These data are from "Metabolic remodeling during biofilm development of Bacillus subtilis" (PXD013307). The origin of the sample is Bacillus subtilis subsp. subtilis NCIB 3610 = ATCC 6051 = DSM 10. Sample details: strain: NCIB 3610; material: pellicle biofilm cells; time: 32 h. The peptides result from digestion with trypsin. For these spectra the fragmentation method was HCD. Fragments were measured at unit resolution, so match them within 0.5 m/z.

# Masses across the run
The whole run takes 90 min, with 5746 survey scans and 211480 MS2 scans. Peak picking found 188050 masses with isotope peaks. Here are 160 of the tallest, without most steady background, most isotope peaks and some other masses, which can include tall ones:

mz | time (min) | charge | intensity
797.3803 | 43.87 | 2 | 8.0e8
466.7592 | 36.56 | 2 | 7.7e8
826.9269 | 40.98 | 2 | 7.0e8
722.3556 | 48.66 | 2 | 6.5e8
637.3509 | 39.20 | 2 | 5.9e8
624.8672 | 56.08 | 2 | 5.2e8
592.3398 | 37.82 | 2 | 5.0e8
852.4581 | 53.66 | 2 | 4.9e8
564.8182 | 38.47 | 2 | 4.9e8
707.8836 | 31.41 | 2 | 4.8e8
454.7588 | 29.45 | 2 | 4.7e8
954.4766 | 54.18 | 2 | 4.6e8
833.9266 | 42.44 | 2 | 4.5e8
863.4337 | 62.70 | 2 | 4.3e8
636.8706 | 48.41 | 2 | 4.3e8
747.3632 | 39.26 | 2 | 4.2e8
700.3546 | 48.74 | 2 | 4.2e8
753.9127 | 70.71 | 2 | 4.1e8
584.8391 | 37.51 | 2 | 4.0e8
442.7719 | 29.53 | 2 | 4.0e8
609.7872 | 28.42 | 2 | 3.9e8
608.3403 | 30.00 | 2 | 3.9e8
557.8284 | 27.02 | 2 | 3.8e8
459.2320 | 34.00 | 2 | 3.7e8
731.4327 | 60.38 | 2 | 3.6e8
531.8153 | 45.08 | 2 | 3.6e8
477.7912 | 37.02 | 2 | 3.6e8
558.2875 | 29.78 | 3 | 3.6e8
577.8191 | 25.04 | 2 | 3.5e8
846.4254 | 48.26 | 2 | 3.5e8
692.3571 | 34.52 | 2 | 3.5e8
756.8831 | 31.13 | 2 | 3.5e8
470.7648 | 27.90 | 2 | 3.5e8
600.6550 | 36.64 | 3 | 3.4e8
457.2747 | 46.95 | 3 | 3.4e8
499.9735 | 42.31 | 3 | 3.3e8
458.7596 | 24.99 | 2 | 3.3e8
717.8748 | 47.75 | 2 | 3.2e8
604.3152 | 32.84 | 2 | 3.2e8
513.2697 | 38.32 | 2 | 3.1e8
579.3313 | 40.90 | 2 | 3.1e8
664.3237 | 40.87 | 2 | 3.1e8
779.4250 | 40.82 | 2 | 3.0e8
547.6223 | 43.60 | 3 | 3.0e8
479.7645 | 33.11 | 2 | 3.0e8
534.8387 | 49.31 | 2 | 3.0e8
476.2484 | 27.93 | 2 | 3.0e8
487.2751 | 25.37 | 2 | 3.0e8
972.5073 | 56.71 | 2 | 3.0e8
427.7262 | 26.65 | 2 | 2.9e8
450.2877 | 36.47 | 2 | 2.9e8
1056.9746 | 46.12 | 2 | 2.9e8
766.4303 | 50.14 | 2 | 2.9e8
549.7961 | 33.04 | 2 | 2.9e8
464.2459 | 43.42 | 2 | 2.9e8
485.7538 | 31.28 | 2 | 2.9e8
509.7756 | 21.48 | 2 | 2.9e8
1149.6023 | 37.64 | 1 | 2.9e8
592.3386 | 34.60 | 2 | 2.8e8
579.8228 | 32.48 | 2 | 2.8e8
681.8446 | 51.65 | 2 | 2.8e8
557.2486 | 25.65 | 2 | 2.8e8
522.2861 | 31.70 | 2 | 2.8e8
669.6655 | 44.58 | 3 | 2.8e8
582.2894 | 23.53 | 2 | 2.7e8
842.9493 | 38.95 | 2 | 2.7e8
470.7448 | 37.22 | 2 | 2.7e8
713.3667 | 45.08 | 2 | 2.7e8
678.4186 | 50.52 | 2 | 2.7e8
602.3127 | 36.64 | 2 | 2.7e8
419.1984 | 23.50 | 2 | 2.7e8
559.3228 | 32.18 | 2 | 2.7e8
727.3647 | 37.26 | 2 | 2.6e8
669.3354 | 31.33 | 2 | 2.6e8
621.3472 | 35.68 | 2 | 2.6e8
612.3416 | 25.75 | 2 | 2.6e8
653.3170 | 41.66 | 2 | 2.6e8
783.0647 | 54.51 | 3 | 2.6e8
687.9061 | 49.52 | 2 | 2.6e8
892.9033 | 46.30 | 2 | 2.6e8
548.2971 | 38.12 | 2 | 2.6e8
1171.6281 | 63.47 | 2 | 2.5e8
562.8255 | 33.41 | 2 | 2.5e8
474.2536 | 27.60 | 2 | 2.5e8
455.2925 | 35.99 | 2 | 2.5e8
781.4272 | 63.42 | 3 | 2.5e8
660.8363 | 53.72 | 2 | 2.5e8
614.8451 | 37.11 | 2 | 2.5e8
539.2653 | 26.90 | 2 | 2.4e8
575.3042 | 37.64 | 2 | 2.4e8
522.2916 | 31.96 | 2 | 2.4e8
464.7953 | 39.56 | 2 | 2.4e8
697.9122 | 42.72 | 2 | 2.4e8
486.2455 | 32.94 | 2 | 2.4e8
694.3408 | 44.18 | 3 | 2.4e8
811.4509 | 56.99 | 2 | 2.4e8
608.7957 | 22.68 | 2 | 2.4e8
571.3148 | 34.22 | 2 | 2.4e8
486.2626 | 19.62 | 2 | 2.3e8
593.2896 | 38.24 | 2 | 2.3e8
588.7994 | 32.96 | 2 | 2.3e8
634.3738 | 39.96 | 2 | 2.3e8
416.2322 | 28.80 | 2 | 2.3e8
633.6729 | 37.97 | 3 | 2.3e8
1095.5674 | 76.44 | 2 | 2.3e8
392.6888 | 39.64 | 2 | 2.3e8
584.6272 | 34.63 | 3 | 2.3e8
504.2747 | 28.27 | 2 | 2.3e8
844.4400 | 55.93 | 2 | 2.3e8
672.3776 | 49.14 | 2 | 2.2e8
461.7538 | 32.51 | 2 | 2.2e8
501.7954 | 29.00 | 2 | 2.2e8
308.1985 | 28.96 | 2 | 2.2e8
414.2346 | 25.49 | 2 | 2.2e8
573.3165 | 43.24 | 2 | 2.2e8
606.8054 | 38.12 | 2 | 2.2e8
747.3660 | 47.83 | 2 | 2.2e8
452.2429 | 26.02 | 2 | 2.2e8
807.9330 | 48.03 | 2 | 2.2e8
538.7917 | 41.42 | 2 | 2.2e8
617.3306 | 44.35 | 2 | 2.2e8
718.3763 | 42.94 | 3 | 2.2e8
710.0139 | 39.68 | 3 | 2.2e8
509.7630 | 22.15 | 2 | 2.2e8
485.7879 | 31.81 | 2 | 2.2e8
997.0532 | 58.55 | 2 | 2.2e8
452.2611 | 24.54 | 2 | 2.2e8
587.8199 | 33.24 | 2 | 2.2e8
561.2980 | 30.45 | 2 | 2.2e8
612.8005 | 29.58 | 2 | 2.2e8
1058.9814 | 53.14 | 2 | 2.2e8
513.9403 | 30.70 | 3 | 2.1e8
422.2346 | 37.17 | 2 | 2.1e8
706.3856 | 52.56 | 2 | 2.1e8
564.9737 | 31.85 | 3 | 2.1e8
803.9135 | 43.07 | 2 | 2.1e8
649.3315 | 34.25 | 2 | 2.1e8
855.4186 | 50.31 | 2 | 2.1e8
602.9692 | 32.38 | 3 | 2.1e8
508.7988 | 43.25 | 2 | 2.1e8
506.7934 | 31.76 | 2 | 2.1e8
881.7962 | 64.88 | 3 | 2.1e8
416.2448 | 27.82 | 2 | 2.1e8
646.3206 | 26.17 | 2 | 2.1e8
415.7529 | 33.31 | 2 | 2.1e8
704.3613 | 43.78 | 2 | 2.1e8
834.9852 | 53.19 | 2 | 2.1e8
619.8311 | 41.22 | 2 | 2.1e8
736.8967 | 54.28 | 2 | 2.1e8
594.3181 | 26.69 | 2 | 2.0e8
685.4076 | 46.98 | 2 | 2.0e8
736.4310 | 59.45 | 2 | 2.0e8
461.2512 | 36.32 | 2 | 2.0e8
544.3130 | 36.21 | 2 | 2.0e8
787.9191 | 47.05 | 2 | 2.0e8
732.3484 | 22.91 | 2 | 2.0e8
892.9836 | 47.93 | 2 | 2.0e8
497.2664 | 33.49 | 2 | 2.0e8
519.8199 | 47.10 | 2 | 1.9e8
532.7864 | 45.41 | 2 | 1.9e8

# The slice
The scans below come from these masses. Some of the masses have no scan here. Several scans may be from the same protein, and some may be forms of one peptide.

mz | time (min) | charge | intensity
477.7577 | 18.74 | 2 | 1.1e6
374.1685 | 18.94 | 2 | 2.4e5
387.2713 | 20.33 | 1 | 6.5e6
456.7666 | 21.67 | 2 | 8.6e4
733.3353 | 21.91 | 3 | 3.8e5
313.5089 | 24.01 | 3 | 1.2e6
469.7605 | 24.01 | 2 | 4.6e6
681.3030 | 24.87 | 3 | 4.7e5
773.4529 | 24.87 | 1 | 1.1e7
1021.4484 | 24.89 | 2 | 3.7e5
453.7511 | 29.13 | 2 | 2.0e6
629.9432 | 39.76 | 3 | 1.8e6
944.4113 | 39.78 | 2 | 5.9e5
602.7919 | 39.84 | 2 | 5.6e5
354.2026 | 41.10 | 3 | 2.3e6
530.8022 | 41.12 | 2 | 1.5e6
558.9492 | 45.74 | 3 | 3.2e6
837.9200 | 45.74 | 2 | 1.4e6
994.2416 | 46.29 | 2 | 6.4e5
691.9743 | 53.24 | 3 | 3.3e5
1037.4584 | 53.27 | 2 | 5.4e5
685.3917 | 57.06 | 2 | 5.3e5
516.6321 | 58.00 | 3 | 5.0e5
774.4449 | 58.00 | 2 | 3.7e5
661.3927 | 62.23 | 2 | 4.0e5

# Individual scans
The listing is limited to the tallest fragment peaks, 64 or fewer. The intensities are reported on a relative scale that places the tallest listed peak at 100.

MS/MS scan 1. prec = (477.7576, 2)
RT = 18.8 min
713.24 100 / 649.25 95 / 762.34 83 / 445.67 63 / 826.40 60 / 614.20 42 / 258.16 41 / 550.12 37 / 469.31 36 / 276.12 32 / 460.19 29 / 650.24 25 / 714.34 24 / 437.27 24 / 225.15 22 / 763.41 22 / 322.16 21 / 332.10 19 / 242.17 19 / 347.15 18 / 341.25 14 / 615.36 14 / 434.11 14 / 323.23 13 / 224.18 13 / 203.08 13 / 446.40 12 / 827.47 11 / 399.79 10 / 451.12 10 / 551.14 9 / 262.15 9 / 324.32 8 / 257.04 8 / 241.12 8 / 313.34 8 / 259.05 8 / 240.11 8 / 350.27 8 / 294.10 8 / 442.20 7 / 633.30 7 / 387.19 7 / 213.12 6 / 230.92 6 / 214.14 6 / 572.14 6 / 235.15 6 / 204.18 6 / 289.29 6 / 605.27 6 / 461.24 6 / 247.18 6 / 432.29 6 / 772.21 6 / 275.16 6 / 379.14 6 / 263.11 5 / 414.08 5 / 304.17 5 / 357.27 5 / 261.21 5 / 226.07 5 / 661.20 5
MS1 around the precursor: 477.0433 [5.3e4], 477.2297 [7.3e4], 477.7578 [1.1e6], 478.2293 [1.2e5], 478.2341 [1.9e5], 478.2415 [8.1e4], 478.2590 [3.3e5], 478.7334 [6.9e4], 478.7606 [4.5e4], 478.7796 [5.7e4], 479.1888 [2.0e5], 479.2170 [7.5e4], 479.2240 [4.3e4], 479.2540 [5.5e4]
Fragment assignments: 322.16 [y2], 451.12 [y3], 614.20 [y4], 713.24 [y5], 357.27 [y5^2], 826.40 [y6], 242.17 [b2], 341.25 [b3], 633.30 [b5], 304.17 [y2-H2O], 434.11 [y3-NH3], 224.18 [b2-H2O], 225.15 [b2-NH3], 762.34 [b6-H2O], 313.34 [a3], 714.34 [y5 M+1], 763.41 [b6-H2O M+1], 827.47 [y6 M+1]
Proposed peptides:
#1 KLVYEM[Oxidation]R	99%

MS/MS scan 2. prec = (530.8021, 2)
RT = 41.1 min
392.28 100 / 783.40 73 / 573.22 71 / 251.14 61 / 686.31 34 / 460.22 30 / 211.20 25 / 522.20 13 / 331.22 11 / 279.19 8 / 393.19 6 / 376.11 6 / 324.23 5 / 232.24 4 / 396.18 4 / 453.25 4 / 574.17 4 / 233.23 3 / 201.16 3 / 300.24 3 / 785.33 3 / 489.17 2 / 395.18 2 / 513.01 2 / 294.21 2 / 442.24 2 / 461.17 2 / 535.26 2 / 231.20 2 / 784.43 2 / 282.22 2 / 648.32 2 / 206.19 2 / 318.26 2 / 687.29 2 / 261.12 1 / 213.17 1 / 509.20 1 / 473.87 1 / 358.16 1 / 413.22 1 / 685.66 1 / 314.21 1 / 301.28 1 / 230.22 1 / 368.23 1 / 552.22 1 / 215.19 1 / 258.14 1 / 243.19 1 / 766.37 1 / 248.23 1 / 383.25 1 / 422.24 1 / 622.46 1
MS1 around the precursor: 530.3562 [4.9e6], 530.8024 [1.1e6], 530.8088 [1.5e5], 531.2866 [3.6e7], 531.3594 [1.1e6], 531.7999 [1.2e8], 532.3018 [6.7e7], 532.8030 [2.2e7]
Fragment assignments: 294.21 [y2], 785.33 [y6], 395.18 [b3-H2O], 396.18 [b3-NH3]
Proposed peptides:
#1 QFHLLQFK	90%

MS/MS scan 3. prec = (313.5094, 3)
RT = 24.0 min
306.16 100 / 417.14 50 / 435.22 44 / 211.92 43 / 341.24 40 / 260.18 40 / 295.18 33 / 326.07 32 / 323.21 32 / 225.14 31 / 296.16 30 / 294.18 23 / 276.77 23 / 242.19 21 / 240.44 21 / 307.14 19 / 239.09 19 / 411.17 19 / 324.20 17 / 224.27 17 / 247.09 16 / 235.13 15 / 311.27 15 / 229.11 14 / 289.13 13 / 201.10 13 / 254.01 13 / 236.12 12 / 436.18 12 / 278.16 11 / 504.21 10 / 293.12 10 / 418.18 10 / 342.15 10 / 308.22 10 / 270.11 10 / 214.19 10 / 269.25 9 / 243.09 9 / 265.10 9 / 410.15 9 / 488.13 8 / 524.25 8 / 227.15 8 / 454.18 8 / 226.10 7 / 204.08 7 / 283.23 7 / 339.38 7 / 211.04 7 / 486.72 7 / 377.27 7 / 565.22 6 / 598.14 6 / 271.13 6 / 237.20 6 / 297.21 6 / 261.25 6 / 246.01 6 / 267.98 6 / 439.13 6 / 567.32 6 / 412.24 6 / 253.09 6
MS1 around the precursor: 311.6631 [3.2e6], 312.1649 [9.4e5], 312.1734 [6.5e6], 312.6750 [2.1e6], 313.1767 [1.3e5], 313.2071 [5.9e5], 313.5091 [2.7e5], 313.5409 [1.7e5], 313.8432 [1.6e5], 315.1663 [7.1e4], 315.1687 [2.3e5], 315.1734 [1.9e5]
Against scan 1, the neutral mass is about 15.99 Da lighter. Shared peaks include scan 1's b2 and b3. Shifted by that mass: scan 1's y2 to 306.16, y3 to 435.22, y4 to 598.14.
Fragment assignments: 306.16 [y2], 435.22 [y3], 598.14 [y4], 242.19 [b2], 341.24 [b3], 504.21 [b4], 323.21 [b3-H2O], 214.19 [a2], 436.18 [y3 M+1]
Proposed peptides:
#1 KLVYEMR	90%

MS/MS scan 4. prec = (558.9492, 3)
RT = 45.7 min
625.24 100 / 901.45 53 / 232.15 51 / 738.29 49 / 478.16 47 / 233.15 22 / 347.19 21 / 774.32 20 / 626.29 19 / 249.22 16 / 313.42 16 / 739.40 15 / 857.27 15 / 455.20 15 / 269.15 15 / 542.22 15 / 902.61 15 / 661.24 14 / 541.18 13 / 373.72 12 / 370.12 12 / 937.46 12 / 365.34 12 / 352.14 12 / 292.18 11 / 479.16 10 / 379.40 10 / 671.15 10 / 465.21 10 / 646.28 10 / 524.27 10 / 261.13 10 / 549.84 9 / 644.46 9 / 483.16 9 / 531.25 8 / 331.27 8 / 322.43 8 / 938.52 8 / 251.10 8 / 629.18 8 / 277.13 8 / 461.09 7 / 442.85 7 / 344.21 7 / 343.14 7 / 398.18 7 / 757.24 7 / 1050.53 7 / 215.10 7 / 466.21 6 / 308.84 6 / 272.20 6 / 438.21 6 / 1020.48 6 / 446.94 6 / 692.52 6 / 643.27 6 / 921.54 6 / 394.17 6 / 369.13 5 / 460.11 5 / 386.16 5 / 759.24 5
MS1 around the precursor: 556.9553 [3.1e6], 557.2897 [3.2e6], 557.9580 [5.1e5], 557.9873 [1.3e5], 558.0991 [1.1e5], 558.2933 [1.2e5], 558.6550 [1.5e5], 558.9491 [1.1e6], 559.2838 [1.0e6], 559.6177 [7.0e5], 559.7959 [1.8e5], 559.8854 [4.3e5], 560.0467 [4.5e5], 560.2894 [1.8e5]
Fragment assignments: 232.15 [y2], 347.19 [y3], 478.16 [y4], 625.24 [y5], 738.29 [y6], 901.45 [y7], 692.52 [y12^2], 292.18 [b2], 661.24 [b6], 331.27 [b6^2], 774.32 [b7], 937.46 [b8], 1050.53 [b9], 215.10 [y2-NH3], 542.22 [b5-H2O], 643.27 [b6-H2O], 479.16 [y4 M+1], 626.29 [y5 M+1], 739.40 [y6 M+1], 902.61 [y7 M+1], 938.52 [b8 M+1]
Proposed peptides:
#1 YKPGNTLYLFMDGR	99%

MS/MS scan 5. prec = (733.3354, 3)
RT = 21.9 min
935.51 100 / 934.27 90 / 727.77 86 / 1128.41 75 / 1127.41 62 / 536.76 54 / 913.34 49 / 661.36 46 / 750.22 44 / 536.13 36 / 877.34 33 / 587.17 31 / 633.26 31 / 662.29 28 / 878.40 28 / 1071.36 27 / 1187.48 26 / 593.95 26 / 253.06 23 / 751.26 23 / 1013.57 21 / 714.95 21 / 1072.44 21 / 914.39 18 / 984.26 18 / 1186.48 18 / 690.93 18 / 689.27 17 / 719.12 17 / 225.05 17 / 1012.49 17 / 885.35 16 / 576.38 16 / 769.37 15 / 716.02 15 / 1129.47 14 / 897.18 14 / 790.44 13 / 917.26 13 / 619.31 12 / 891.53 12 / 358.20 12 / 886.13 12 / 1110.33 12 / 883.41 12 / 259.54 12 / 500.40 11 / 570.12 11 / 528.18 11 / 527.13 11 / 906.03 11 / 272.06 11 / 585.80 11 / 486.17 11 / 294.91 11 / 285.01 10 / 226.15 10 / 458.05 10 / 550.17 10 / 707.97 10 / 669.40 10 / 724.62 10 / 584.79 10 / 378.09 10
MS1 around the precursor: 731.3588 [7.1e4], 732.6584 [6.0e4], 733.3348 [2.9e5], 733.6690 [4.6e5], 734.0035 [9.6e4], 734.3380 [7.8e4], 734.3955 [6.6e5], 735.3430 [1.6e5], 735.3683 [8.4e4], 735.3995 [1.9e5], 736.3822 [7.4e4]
Fragment assignments: 790.44 [y7], 877.34 [y8], 934.27 [y9], 1071.36 [y10], 536.76 [y10^2], 1186.48 [y11], 593.95 [y11^2], 724.62 [y13^2], 272.06 [b2], 587.17 [b5], 750.22 [b6], 913.34 [b7], 1127.41 [b9], 633.26 [b10^2], 769.37 [b13^2], 486.17 [y4-NH3], 570.12 [b5-NH3], 885.35 [a7], 358.20 [a3 or y10^3], 661.36 [y6 or b11^2], 751.26 [b6 M+1], 914.39 [b7 M+1], 1072.44 [y10 M+1]
Proposed peptides:
#1 RDNNSYYVDHGSEGTNITR	99%

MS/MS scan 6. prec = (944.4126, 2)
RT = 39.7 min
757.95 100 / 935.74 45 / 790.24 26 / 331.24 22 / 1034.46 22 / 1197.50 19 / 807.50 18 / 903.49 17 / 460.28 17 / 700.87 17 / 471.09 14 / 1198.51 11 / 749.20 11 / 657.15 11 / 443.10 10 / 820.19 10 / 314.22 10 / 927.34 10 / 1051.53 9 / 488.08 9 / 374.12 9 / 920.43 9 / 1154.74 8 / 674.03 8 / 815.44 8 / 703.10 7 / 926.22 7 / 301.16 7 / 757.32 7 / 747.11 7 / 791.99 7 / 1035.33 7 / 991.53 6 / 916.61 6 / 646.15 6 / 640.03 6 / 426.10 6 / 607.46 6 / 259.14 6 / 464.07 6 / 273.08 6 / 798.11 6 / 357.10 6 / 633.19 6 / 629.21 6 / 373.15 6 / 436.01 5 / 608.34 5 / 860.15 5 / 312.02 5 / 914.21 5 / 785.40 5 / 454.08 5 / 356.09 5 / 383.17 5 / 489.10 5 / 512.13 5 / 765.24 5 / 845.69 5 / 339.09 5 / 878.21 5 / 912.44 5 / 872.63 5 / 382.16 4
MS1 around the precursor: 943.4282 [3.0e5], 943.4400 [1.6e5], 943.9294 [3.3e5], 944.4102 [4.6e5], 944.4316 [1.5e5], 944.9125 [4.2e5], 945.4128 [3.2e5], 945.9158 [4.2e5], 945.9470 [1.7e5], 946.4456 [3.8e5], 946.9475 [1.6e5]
Fragment assignments: 331.24 [y2], 460.28 [y3], 807.50 [y6], 920.43 [y7], 1051.53 [y8], 700.87 [y10^2], 757.95 [y11^2], 815.44 [y12^2], 259.14 [b3], 374.12 [b4], 488.08 [b5], 314.22 [y2-NH3], 903.49 [y7-NH3], 1034.46 [y8-NH3], 1197.50 [y9-NH3], 356.09 [b4-H2O], 357.10 [b4-NH3], 471.09 [b5-NH3], 657.15 [b6-NH3], 935.74 [precursor-H2O^2], 1035.33 [y8-NH3 M+1], 1198.51 [y9-NH3 M+1]
Proposed peptides:
#1 SGNDNWYMLSMEERR	99%

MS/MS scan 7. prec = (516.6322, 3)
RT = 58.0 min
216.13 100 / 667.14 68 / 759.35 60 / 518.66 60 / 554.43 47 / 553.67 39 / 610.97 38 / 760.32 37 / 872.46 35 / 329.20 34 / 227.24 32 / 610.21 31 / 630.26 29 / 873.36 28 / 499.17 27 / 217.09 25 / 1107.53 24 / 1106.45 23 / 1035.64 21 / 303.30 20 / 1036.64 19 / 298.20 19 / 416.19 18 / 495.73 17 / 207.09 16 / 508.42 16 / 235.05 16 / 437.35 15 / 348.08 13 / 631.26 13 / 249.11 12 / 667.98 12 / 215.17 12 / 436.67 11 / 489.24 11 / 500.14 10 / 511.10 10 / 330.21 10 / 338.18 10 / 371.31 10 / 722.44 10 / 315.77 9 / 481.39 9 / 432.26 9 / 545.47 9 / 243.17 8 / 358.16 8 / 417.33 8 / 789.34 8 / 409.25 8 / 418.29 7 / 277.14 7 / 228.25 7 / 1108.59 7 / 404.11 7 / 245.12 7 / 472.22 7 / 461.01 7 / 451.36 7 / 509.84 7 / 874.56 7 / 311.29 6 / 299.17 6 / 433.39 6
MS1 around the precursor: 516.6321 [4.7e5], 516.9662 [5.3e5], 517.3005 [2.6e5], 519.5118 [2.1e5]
Fragment assignments: 303.30 [y2], 416.19 [y3], 630.26 [y5], 315.77 [y5^2], 759.35 [y6], 872.46 [y7], 436.67 [y7^2], 1035.64 [y8], 518.66 [y8^2], 1106.45 [y9], 553.67 [y9^2], 610.21 [y10^2], 667.14 [y11^2], 216.13 [b2], 329.20 [b3], 789.34 [b7], 371.31 [y6-H2O^2], 311.29 [b3-H2O], 508.42 [b9-H2O^2], 631.26 [y5 M+1], 760.32 [y6 M+1]
Proposed peptides:
#1 SQLLAYLEDVIKR	99%

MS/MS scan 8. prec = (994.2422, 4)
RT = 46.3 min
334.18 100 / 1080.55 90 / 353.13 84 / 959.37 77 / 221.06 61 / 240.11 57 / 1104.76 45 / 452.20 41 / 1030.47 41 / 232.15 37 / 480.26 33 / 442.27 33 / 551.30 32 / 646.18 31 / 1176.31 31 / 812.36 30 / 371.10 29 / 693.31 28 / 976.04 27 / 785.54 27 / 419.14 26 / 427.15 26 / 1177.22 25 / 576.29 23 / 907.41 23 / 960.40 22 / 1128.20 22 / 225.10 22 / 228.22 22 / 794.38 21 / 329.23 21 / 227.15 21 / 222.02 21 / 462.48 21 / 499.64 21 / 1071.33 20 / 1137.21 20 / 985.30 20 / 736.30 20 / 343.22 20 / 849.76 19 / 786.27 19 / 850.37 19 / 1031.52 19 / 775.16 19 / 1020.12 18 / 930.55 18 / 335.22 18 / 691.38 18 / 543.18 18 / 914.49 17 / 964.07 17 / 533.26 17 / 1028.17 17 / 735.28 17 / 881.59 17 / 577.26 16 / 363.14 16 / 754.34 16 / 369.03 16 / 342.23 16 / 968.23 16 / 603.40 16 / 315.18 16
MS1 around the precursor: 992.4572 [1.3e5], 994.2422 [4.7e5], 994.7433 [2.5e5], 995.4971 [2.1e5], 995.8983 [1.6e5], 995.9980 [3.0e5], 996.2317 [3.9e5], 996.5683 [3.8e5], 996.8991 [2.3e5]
Fragment assignments: 232.15 [y2], 363.14 [y3], 533.26 [y5], 646.18 [y6], 959.37 [y9], 480.26 [y9^2], 1030.47 [y10], 693.31 [y13^2], 785.54 [y15^2], 1020.12 [y19^2], 1104.76 [y31^3], 1176.31 [y33^3], 221.06 [b2], 334.18 [b3], 968.23 [b18^2], 960.40 [y9 M+1], 1031.52 [y10 M+1]
Proposed peptides:
#1 YGIINTSGSQGHVYEVNDLVEKPSPEEAPSEIAVMGR via the M+1 peak	85%

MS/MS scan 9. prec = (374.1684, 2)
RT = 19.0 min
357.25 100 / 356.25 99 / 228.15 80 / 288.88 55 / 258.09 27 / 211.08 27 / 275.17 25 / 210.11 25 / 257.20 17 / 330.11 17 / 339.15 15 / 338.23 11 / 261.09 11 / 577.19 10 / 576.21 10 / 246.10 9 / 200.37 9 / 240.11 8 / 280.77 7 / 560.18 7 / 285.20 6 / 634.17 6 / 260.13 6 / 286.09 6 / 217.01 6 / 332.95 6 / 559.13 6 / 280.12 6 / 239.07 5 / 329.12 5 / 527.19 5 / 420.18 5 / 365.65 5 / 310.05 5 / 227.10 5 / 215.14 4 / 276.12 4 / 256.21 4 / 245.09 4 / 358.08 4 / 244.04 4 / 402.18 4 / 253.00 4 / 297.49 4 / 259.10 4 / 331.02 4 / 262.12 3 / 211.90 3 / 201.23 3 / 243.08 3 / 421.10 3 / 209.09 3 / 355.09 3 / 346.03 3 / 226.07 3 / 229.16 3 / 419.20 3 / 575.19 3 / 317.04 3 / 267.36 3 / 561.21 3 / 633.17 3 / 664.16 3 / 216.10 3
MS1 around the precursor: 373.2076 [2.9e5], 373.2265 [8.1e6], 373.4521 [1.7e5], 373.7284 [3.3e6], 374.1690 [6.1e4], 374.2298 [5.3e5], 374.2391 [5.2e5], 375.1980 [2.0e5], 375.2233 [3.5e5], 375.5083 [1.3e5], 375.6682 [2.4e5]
Fragment assignments: none
Proposed peptides: unidentified

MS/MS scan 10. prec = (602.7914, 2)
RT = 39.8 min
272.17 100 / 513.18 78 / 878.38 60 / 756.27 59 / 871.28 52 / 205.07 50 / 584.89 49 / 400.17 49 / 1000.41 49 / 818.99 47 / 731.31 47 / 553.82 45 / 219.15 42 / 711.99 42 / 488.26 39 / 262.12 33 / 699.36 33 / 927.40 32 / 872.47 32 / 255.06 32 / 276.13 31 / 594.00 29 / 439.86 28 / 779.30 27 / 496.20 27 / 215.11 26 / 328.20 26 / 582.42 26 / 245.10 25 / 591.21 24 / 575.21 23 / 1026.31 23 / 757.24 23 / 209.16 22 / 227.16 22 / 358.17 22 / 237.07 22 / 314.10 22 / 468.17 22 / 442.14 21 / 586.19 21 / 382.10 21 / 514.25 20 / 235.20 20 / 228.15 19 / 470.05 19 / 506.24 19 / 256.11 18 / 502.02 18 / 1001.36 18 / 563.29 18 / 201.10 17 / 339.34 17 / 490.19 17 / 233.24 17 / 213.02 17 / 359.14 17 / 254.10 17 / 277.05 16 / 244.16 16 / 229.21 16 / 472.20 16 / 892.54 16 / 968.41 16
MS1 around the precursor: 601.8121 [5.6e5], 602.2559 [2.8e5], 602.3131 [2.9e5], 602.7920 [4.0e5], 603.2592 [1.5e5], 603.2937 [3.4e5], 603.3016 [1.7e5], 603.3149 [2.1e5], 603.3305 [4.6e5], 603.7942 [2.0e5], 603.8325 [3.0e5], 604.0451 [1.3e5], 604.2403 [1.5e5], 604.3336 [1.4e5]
Fragment assignments: none
Proposed peptides: not identified

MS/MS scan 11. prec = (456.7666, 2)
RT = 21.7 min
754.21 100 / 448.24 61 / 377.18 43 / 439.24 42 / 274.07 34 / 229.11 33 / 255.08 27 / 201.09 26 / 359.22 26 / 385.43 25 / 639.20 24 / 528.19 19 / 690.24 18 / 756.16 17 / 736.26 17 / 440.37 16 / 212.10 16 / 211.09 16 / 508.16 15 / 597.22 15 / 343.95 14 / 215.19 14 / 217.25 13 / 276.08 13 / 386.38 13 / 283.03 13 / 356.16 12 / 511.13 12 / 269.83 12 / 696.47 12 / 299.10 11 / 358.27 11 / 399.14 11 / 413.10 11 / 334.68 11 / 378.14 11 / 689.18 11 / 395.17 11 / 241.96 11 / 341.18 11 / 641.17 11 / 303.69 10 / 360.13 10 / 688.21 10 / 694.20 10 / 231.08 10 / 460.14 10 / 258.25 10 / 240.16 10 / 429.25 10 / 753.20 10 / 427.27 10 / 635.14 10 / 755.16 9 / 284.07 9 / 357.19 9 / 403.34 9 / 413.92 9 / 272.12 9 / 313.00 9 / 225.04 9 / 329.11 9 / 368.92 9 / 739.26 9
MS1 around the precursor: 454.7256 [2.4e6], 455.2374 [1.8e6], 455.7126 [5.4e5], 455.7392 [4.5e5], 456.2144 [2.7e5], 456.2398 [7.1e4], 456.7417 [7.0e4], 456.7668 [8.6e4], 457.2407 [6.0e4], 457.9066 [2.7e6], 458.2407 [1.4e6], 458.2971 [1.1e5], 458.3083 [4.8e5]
Fragment assignments: 272.12 [y2], 756.16 [y6], 399.14 [b3], 528.19 [b4], 641.17 [b5]
Proposed peptides:
#1 RLEEIPR	55%

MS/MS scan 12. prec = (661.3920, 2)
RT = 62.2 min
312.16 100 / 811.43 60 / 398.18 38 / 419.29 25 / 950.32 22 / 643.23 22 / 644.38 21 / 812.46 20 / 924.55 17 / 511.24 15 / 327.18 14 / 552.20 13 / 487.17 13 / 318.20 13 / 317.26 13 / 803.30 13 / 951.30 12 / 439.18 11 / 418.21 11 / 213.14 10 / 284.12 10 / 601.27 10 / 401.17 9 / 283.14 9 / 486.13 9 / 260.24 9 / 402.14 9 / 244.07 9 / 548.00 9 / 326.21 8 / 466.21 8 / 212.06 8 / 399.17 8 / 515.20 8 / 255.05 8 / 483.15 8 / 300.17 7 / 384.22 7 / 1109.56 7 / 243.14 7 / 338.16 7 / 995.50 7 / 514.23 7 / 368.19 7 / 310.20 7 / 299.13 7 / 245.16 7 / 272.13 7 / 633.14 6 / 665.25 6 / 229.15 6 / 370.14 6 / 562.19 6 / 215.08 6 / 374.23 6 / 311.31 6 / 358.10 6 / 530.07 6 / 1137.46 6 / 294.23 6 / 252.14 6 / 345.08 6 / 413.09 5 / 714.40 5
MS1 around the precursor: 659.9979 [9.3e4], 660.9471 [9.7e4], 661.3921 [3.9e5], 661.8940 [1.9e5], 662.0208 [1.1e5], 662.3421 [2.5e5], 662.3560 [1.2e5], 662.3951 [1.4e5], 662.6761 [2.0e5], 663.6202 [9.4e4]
Fragment assignments: 260.24 [y2], 486.13 [y4], 601.27 [y5], 714.40 [y6], 811.43 [y7], 924.55 [y8], 995.50 [y9], 1109.56 [y10], 213.14 [b2], 327.18 [b3], 398.18 [b4], 511.24 [b5], 243.14 [y2-NH3], 310.20 [b3-NH3], 299.13 [a3], 370.14 [a4], 483.15 [a5], 399.17 [b4 M+1], 812.46 [y7 M+1]
Proposed peptides:
#1 DPNALPIDLLLK	99%

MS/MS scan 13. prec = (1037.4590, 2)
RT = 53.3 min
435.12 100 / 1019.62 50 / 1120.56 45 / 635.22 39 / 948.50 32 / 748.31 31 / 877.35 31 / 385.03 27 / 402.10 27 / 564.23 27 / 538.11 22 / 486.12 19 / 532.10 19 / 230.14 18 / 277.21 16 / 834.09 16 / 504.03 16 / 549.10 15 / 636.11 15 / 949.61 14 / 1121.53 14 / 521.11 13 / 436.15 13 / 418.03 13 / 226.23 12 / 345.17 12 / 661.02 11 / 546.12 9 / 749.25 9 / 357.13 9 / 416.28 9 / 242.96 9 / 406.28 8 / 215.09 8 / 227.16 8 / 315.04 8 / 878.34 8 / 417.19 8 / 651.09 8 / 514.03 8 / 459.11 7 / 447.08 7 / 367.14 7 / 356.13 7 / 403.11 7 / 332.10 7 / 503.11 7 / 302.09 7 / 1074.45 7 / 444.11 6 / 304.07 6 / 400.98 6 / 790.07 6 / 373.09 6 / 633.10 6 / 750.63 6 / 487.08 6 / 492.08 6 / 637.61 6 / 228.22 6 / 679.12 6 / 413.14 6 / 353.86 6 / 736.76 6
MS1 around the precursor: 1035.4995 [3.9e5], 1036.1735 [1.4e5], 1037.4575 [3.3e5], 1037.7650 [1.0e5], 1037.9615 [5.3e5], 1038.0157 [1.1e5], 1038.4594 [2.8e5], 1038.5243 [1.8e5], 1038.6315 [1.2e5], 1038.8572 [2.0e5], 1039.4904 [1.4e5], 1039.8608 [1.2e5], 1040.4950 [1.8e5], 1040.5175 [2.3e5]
Fragment assignments: 435.12 [y3], 564.23 [y4], 635.22 [y5], 748.31 [y6], 877.35 [y7], 948.50 [y8], 1019.62 [y9], 1120.56 [y10], 230.14 [b2], 345.17 [b3], 402.10 [b4], 549.10 [b5], 385.03 [b4-NH3], 532.10 [b5-NH3], 679.12 [b6-NH3], 521.11 [a5], 403.11 [b4 M+1], 436.15 [y3 M+1], 636.11 [y5 M+1], 749.25 [y6 M+1], 878.34 [y7 M+1], 949.61 [y8 M+1], 1121.53 [y10 M+1]
Proposed peptides:
#1 DNDGFFEETAAEIAEPYR	99%

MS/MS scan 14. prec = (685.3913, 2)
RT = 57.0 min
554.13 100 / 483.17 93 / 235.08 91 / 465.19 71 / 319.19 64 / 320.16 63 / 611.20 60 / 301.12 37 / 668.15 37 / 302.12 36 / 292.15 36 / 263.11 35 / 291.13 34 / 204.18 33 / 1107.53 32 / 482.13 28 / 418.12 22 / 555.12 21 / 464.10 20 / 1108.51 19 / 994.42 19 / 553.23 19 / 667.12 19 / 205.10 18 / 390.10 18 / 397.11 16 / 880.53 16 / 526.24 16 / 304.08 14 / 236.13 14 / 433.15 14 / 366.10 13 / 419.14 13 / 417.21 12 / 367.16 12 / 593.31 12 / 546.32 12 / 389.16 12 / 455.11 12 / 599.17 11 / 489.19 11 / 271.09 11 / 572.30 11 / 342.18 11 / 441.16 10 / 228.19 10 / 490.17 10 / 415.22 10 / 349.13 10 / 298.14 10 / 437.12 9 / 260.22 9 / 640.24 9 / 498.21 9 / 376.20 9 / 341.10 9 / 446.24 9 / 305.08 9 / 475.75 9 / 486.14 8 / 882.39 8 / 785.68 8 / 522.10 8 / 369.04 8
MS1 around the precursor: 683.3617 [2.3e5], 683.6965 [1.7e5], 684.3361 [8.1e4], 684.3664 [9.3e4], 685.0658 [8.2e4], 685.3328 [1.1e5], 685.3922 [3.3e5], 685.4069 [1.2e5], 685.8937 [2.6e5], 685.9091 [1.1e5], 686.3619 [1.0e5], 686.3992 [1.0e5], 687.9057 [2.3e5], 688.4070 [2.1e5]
Fragment assignments: 260.22 [y2], 446.24 [y4], 593.31 [y5], 880.53 [y8], 1107.53 [y10], 554.13 [y10^2], 263.11 [b2], 376.20 [b3], 341.10 [y3-H2O], 342.18 [y3-NH3], 235.08 [a2], 994.42 [y9 or b9-NH3], 1108.51 [y10 M+1]
Proposed peptides:
#1 YVLNSSIFSVLK	65%

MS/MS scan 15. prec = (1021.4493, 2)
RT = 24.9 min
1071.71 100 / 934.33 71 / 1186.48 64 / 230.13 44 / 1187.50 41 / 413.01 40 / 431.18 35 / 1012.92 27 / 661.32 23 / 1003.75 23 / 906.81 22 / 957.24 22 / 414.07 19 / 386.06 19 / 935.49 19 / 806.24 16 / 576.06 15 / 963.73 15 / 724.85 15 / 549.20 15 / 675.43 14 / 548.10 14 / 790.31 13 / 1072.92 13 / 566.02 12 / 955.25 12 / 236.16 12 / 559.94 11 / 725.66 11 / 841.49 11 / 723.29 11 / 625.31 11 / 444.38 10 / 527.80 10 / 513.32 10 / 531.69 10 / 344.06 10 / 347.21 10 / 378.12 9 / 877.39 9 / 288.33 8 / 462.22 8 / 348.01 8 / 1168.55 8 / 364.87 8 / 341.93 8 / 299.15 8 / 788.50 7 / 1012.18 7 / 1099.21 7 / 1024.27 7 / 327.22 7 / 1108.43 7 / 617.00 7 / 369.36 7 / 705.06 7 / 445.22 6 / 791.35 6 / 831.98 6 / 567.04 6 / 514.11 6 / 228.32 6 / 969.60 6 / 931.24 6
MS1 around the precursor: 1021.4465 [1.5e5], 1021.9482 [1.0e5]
Compared with scan 5, the neutral mass is about 156.10 Da lighter. The peaks in common include that scan's y7, y8, y9, y10, y11 and y13^2. Shifted by that mass: scan 5's b5 to 431.18 (b4 here).
Fragment assignments: 661.32 [y6], 790.31 [y7], 877.39 [y8], 934.33 [y9], 1071.71 [y10], 1186.48 [y11], 724.85 [y13^2], 806.24 [y14^2], 906.81 [y16^2], 230.13 [b2], 344.06 [b3], 431.18 [b4], 1108.43 [b9], 1168.55 [y11-H2O], 327.22 [b3-NH3], 413.01 [b4-H2O], 576.06 [b5-H2O], 791.35 [y7 M+1], 935.49 [y9 M+1], 1187.50 [y11 M+1]
Proposed peptides:
#1 DNNSYYVDHGSEGTNITR	99%

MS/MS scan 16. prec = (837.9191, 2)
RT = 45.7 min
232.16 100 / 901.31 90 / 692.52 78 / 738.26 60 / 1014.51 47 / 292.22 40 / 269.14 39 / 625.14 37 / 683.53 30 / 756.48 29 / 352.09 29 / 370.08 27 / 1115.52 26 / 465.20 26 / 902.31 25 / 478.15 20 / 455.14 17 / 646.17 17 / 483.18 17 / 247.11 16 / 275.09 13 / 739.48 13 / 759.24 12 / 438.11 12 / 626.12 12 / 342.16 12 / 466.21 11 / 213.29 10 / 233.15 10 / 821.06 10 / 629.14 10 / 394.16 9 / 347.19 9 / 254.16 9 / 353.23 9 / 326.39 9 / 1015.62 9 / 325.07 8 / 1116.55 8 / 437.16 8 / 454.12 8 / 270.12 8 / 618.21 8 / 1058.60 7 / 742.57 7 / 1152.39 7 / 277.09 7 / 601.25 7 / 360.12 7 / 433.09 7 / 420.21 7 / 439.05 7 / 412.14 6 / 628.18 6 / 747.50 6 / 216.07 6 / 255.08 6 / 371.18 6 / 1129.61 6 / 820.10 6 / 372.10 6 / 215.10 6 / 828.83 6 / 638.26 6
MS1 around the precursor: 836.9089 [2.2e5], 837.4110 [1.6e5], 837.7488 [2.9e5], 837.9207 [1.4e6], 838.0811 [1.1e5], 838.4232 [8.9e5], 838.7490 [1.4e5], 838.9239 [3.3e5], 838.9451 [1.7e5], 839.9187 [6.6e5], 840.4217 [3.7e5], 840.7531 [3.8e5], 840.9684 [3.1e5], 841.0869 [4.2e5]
The same neutral mass as scan 4, at another charge and at about the same time. Recurring here: scan 4's b2, y2, y3, y4, y5, y6, y7 and y12^2.
Fragment assignments: 232.16 [y2], 347.19 [y3], 478.15 [y4], 625.14 [y5], 738.26 [y6], 901.31 [y7], 1014.51 [y8], 1115.52 [y9], 692.52 [y12^2], 292.22 [b2], 215.10 [y2-NH3], 275.09 [b2-NH3], 756.48 [y13^2 or b7-H2O], 828.83 [precursor-H2O^2], 626.12 [y5 M+1], 902.31 [y7 M+1], 1015.62 [y8 M+1], 1116.55 [y9 M+1]
Proposed peptides:
#1 YKPGNTLYLFMDGR	99%

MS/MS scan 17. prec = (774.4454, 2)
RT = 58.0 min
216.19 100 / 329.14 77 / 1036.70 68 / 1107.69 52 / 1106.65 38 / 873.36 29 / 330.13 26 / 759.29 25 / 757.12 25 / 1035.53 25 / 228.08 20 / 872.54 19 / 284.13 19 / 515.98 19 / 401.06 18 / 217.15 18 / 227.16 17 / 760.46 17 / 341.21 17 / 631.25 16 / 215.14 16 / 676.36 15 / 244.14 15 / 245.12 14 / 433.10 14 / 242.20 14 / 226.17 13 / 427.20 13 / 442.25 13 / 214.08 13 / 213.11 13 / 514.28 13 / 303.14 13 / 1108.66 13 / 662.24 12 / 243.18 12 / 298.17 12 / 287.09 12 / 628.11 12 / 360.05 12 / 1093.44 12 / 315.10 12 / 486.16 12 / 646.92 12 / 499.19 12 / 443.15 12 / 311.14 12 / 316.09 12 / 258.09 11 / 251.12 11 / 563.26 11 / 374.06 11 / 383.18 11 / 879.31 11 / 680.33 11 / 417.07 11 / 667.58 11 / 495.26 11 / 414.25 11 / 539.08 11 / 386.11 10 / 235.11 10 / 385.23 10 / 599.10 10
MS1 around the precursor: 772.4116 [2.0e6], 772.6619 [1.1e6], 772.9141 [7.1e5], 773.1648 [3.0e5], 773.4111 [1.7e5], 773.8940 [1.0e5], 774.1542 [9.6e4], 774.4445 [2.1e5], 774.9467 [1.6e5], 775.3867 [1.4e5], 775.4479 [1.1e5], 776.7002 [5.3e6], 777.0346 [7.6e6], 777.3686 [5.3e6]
The same neutral mass as scan 7, at another charge and at about the same time. Shared peaks include scan 7's b2, b3, y2, y6, y7, y8 and y9.
Fragment assignments: 303.14 [y2], 759.29 [y6], 872.54 [y7], 1035.53 [y8], 1106.65 [y9], 216.19 [b2], 329.14 [b3], 442.25 [b4], 676.36 [b6], 311.14 [b3-H2O], 495.26 [b5-H2O], 414.25 [a4]
Proposed peptides:
#1 SQLLAYLEDVIKR	99%

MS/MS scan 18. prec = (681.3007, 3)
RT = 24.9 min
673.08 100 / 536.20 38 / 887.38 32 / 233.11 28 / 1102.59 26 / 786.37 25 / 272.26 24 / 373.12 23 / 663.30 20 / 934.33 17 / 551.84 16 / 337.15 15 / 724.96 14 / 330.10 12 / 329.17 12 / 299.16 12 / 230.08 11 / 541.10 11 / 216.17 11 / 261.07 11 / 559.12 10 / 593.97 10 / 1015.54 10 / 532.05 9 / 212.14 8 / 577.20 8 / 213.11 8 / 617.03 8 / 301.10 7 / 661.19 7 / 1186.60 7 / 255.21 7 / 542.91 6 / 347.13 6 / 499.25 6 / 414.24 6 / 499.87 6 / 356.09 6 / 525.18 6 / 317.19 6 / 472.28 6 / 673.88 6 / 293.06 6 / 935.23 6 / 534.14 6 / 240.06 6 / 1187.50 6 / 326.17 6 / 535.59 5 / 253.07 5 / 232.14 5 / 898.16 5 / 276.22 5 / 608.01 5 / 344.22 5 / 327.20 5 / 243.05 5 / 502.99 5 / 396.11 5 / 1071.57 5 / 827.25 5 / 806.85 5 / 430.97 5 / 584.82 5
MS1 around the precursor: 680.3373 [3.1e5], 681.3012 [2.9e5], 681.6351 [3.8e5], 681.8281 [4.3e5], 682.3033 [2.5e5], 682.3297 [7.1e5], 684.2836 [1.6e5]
The same neutral mass as scan 15, at another charge and at about the same time. Shared peaks include that scan's b2, b3, b4, y6, y10, y11 and y13^2.
Fragment assignments: 276.22 [y2], 661.19 [y6], 1071.57 [y10], 536.20 [y10^2], 1186.60 [y11], 724.96 [y13^2], 230.08 [b2], 344.22 [b3], 430.97 [b4], 216.17 [b4^2], 827.25 [b15^2], 593.97 [y11^2 or b5], 934.33 [y9 or b17^2], 1187.50 [y11 M+1]
Proposed peptides:
#1 DNNSYYVDHGSEGTNITR	99%

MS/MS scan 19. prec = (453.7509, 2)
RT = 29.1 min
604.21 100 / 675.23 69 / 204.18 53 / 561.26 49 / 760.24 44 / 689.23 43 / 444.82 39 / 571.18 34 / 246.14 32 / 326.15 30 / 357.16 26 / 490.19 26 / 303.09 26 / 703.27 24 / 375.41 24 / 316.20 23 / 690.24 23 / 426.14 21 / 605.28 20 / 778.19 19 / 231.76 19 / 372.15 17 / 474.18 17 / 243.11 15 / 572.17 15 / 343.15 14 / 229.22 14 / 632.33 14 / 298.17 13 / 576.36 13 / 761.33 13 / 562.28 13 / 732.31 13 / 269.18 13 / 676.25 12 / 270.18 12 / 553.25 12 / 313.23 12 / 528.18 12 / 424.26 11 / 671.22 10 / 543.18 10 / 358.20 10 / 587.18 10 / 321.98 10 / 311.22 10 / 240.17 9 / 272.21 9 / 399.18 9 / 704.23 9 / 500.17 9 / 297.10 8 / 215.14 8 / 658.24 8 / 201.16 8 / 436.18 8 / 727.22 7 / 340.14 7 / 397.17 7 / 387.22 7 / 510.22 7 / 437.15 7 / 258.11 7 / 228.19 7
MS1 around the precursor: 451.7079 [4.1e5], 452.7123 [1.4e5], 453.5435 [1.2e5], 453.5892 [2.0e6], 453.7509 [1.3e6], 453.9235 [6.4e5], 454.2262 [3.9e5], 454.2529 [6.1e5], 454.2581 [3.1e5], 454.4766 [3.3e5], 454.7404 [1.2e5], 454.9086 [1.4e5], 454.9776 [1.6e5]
Fragment assignments: 204.18 [y2], 303.09 [y3], 343.15 [b2], 490.19 [b3], 604.21 [b4], 703.27 [b5], 760.24 [b6], 326.15 [b2-NH3], 587.18 [b4-NH3], 732.31 [a6 or y6-H2O], 444.82 [precursor-H2O^2], 605.28 [b4 M+1], 704.23 [b5 M+1], 761.33 [b6 M+1]
Proposed peptides:
#1 RWFNVGK	98%

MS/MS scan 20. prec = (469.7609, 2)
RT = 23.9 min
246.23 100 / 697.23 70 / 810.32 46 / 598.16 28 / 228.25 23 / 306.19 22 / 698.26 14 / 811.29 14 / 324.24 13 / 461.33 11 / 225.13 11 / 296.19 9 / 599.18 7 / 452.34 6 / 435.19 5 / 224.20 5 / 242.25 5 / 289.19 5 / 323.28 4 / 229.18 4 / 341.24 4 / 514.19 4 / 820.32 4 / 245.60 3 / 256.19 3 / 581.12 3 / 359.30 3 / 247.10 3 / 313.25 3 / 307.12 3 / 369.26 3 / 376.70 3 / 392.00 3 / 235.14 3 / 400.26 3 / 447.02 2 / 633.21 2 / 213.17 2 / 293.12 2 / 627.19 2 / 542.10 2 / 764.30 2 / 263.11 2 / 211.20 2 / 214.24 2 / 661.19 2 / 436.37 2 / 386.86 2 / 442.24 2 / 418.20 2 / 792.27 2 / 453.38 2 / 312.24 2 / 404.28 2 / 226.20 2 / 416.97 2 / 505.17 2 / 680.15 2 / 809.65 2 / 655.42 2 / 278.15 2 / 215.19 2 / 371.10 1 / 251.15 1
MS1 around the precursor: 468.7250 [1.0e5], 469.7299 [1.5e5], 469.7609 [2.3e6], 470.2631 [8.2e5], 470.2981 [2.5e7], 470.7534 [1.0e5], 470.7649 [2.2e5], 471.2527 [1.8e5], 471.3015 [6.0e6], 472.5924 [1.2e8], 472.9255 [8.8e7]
Same neutral mass as scan 3, at another charge and at about the same time. The peaks in common include that scan's b2, b3, y2, y3 and y4.
Fragment assignments: 306.19 [y2], 435.19 [y3], 598.16 [y4], 697.23 [y5], 810.32 [y6], 242.25 [b2], 341.24 [b3], 633.21 [b5], 764.30 [b6], 289.19 [y2-NH3], 224.20 [b2-H2O], 225.13 [b2-NH3], 323.28 [b3-H2O], 324.24 [b3-NH3], 313.25 [a3], 436.37 [y3 M+1], 599.18 [y4 M+1], 698.26 [y5 M+1], 811.29 [y6 M+1]
Proposed peptides:
#1 KLVYEMR	99%

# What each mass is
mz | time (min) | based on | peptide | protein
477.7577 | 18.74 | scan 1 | KLVYEM[Oxidation]R | chdC
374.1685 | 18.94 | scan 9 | unassigned | -
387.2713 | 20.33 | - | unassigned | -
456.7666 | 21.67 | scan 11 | RLEEIPR (uncertain) | yfkA, if the peptide is right
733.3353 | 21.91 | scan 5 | RDNNSYYVDHGSEGTNITR | yqfX
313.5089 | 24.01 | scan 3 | KLVYEMR | chdC
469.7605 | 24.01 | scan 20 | KLVYEMR | chdC
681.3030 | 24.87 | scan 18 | DNNSYYVDHGSEGTNITR | yqfX
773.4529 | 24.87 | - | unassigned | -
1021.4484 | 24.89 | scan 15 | DNNSYYVDHGSEGTNITR | yqfX
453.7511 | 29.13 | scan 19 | RWFNVGK | rimM
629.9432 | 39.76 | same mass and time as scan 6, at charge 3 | SGNDNWYMLSMEERR | chdC
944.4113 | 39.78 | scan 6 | SGNDNWYMLSMEERR | chdC
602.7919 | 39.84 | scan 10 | unassigned | -
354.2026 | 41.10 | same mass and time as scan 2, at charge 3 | QFHLLQFK | rimM
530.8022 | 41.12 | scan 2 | QFHLLQFK | rimM
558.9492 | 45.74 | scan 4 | YKPGNTLYLFMDGR | rimM
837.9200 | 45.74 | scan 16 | YKPGNTLYLFMDGR | rimM
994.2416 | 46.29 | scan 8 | YGIINTSGSQGHVYEVNDLVEKPSPEEAPSEIAVMGR via the M+1 peak | yngB
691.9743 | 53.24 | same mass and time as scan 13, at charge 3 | DNDGFFEETAAEIAEPYR | yqfX
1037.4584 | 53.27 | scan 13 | DNDGFFEETAAEIAEPYR | yqfX
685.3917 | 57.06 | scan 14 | YVLNSSIFSVLK (uncertain) | yngB, if the peptide is right
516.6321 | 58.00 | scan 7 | SQLLAYLEDVIKR | yngB
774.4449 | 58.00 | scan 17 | SQLLAYLEDVIKR | yngB
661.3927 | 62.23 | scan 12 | DPNALPIDLLLK | yfkA

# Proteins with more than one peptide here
- Scans 1, 3, 6 and 20: 2 peptides of Coproheme decarboxylase (chdC, P39645). These scans cover residues 157-171 and 217-223 of its 254 residues.
- Scans 2, 4, 16 and 19: 3 peptides of Ribosome maturation factor RimM (rimM, O31740). These scans cover residues 4-10, 34-47 and 63-70 of its 174 residues.
- Scans 5, 13, 15 and 18: 3 peptides of Uncharacterized protein YqfX (yqfX, P54481). These scans cover residues 10-46 of its 129 residues.
- Scans 7, 8 and 17: 2 peptides of UTP--glucose-1-phosphate uridylyltransferase YngB (yngB, O31822). These scans cover residues 171-207 and 278-290 of its 297 residues. Scan 14 may belong here too.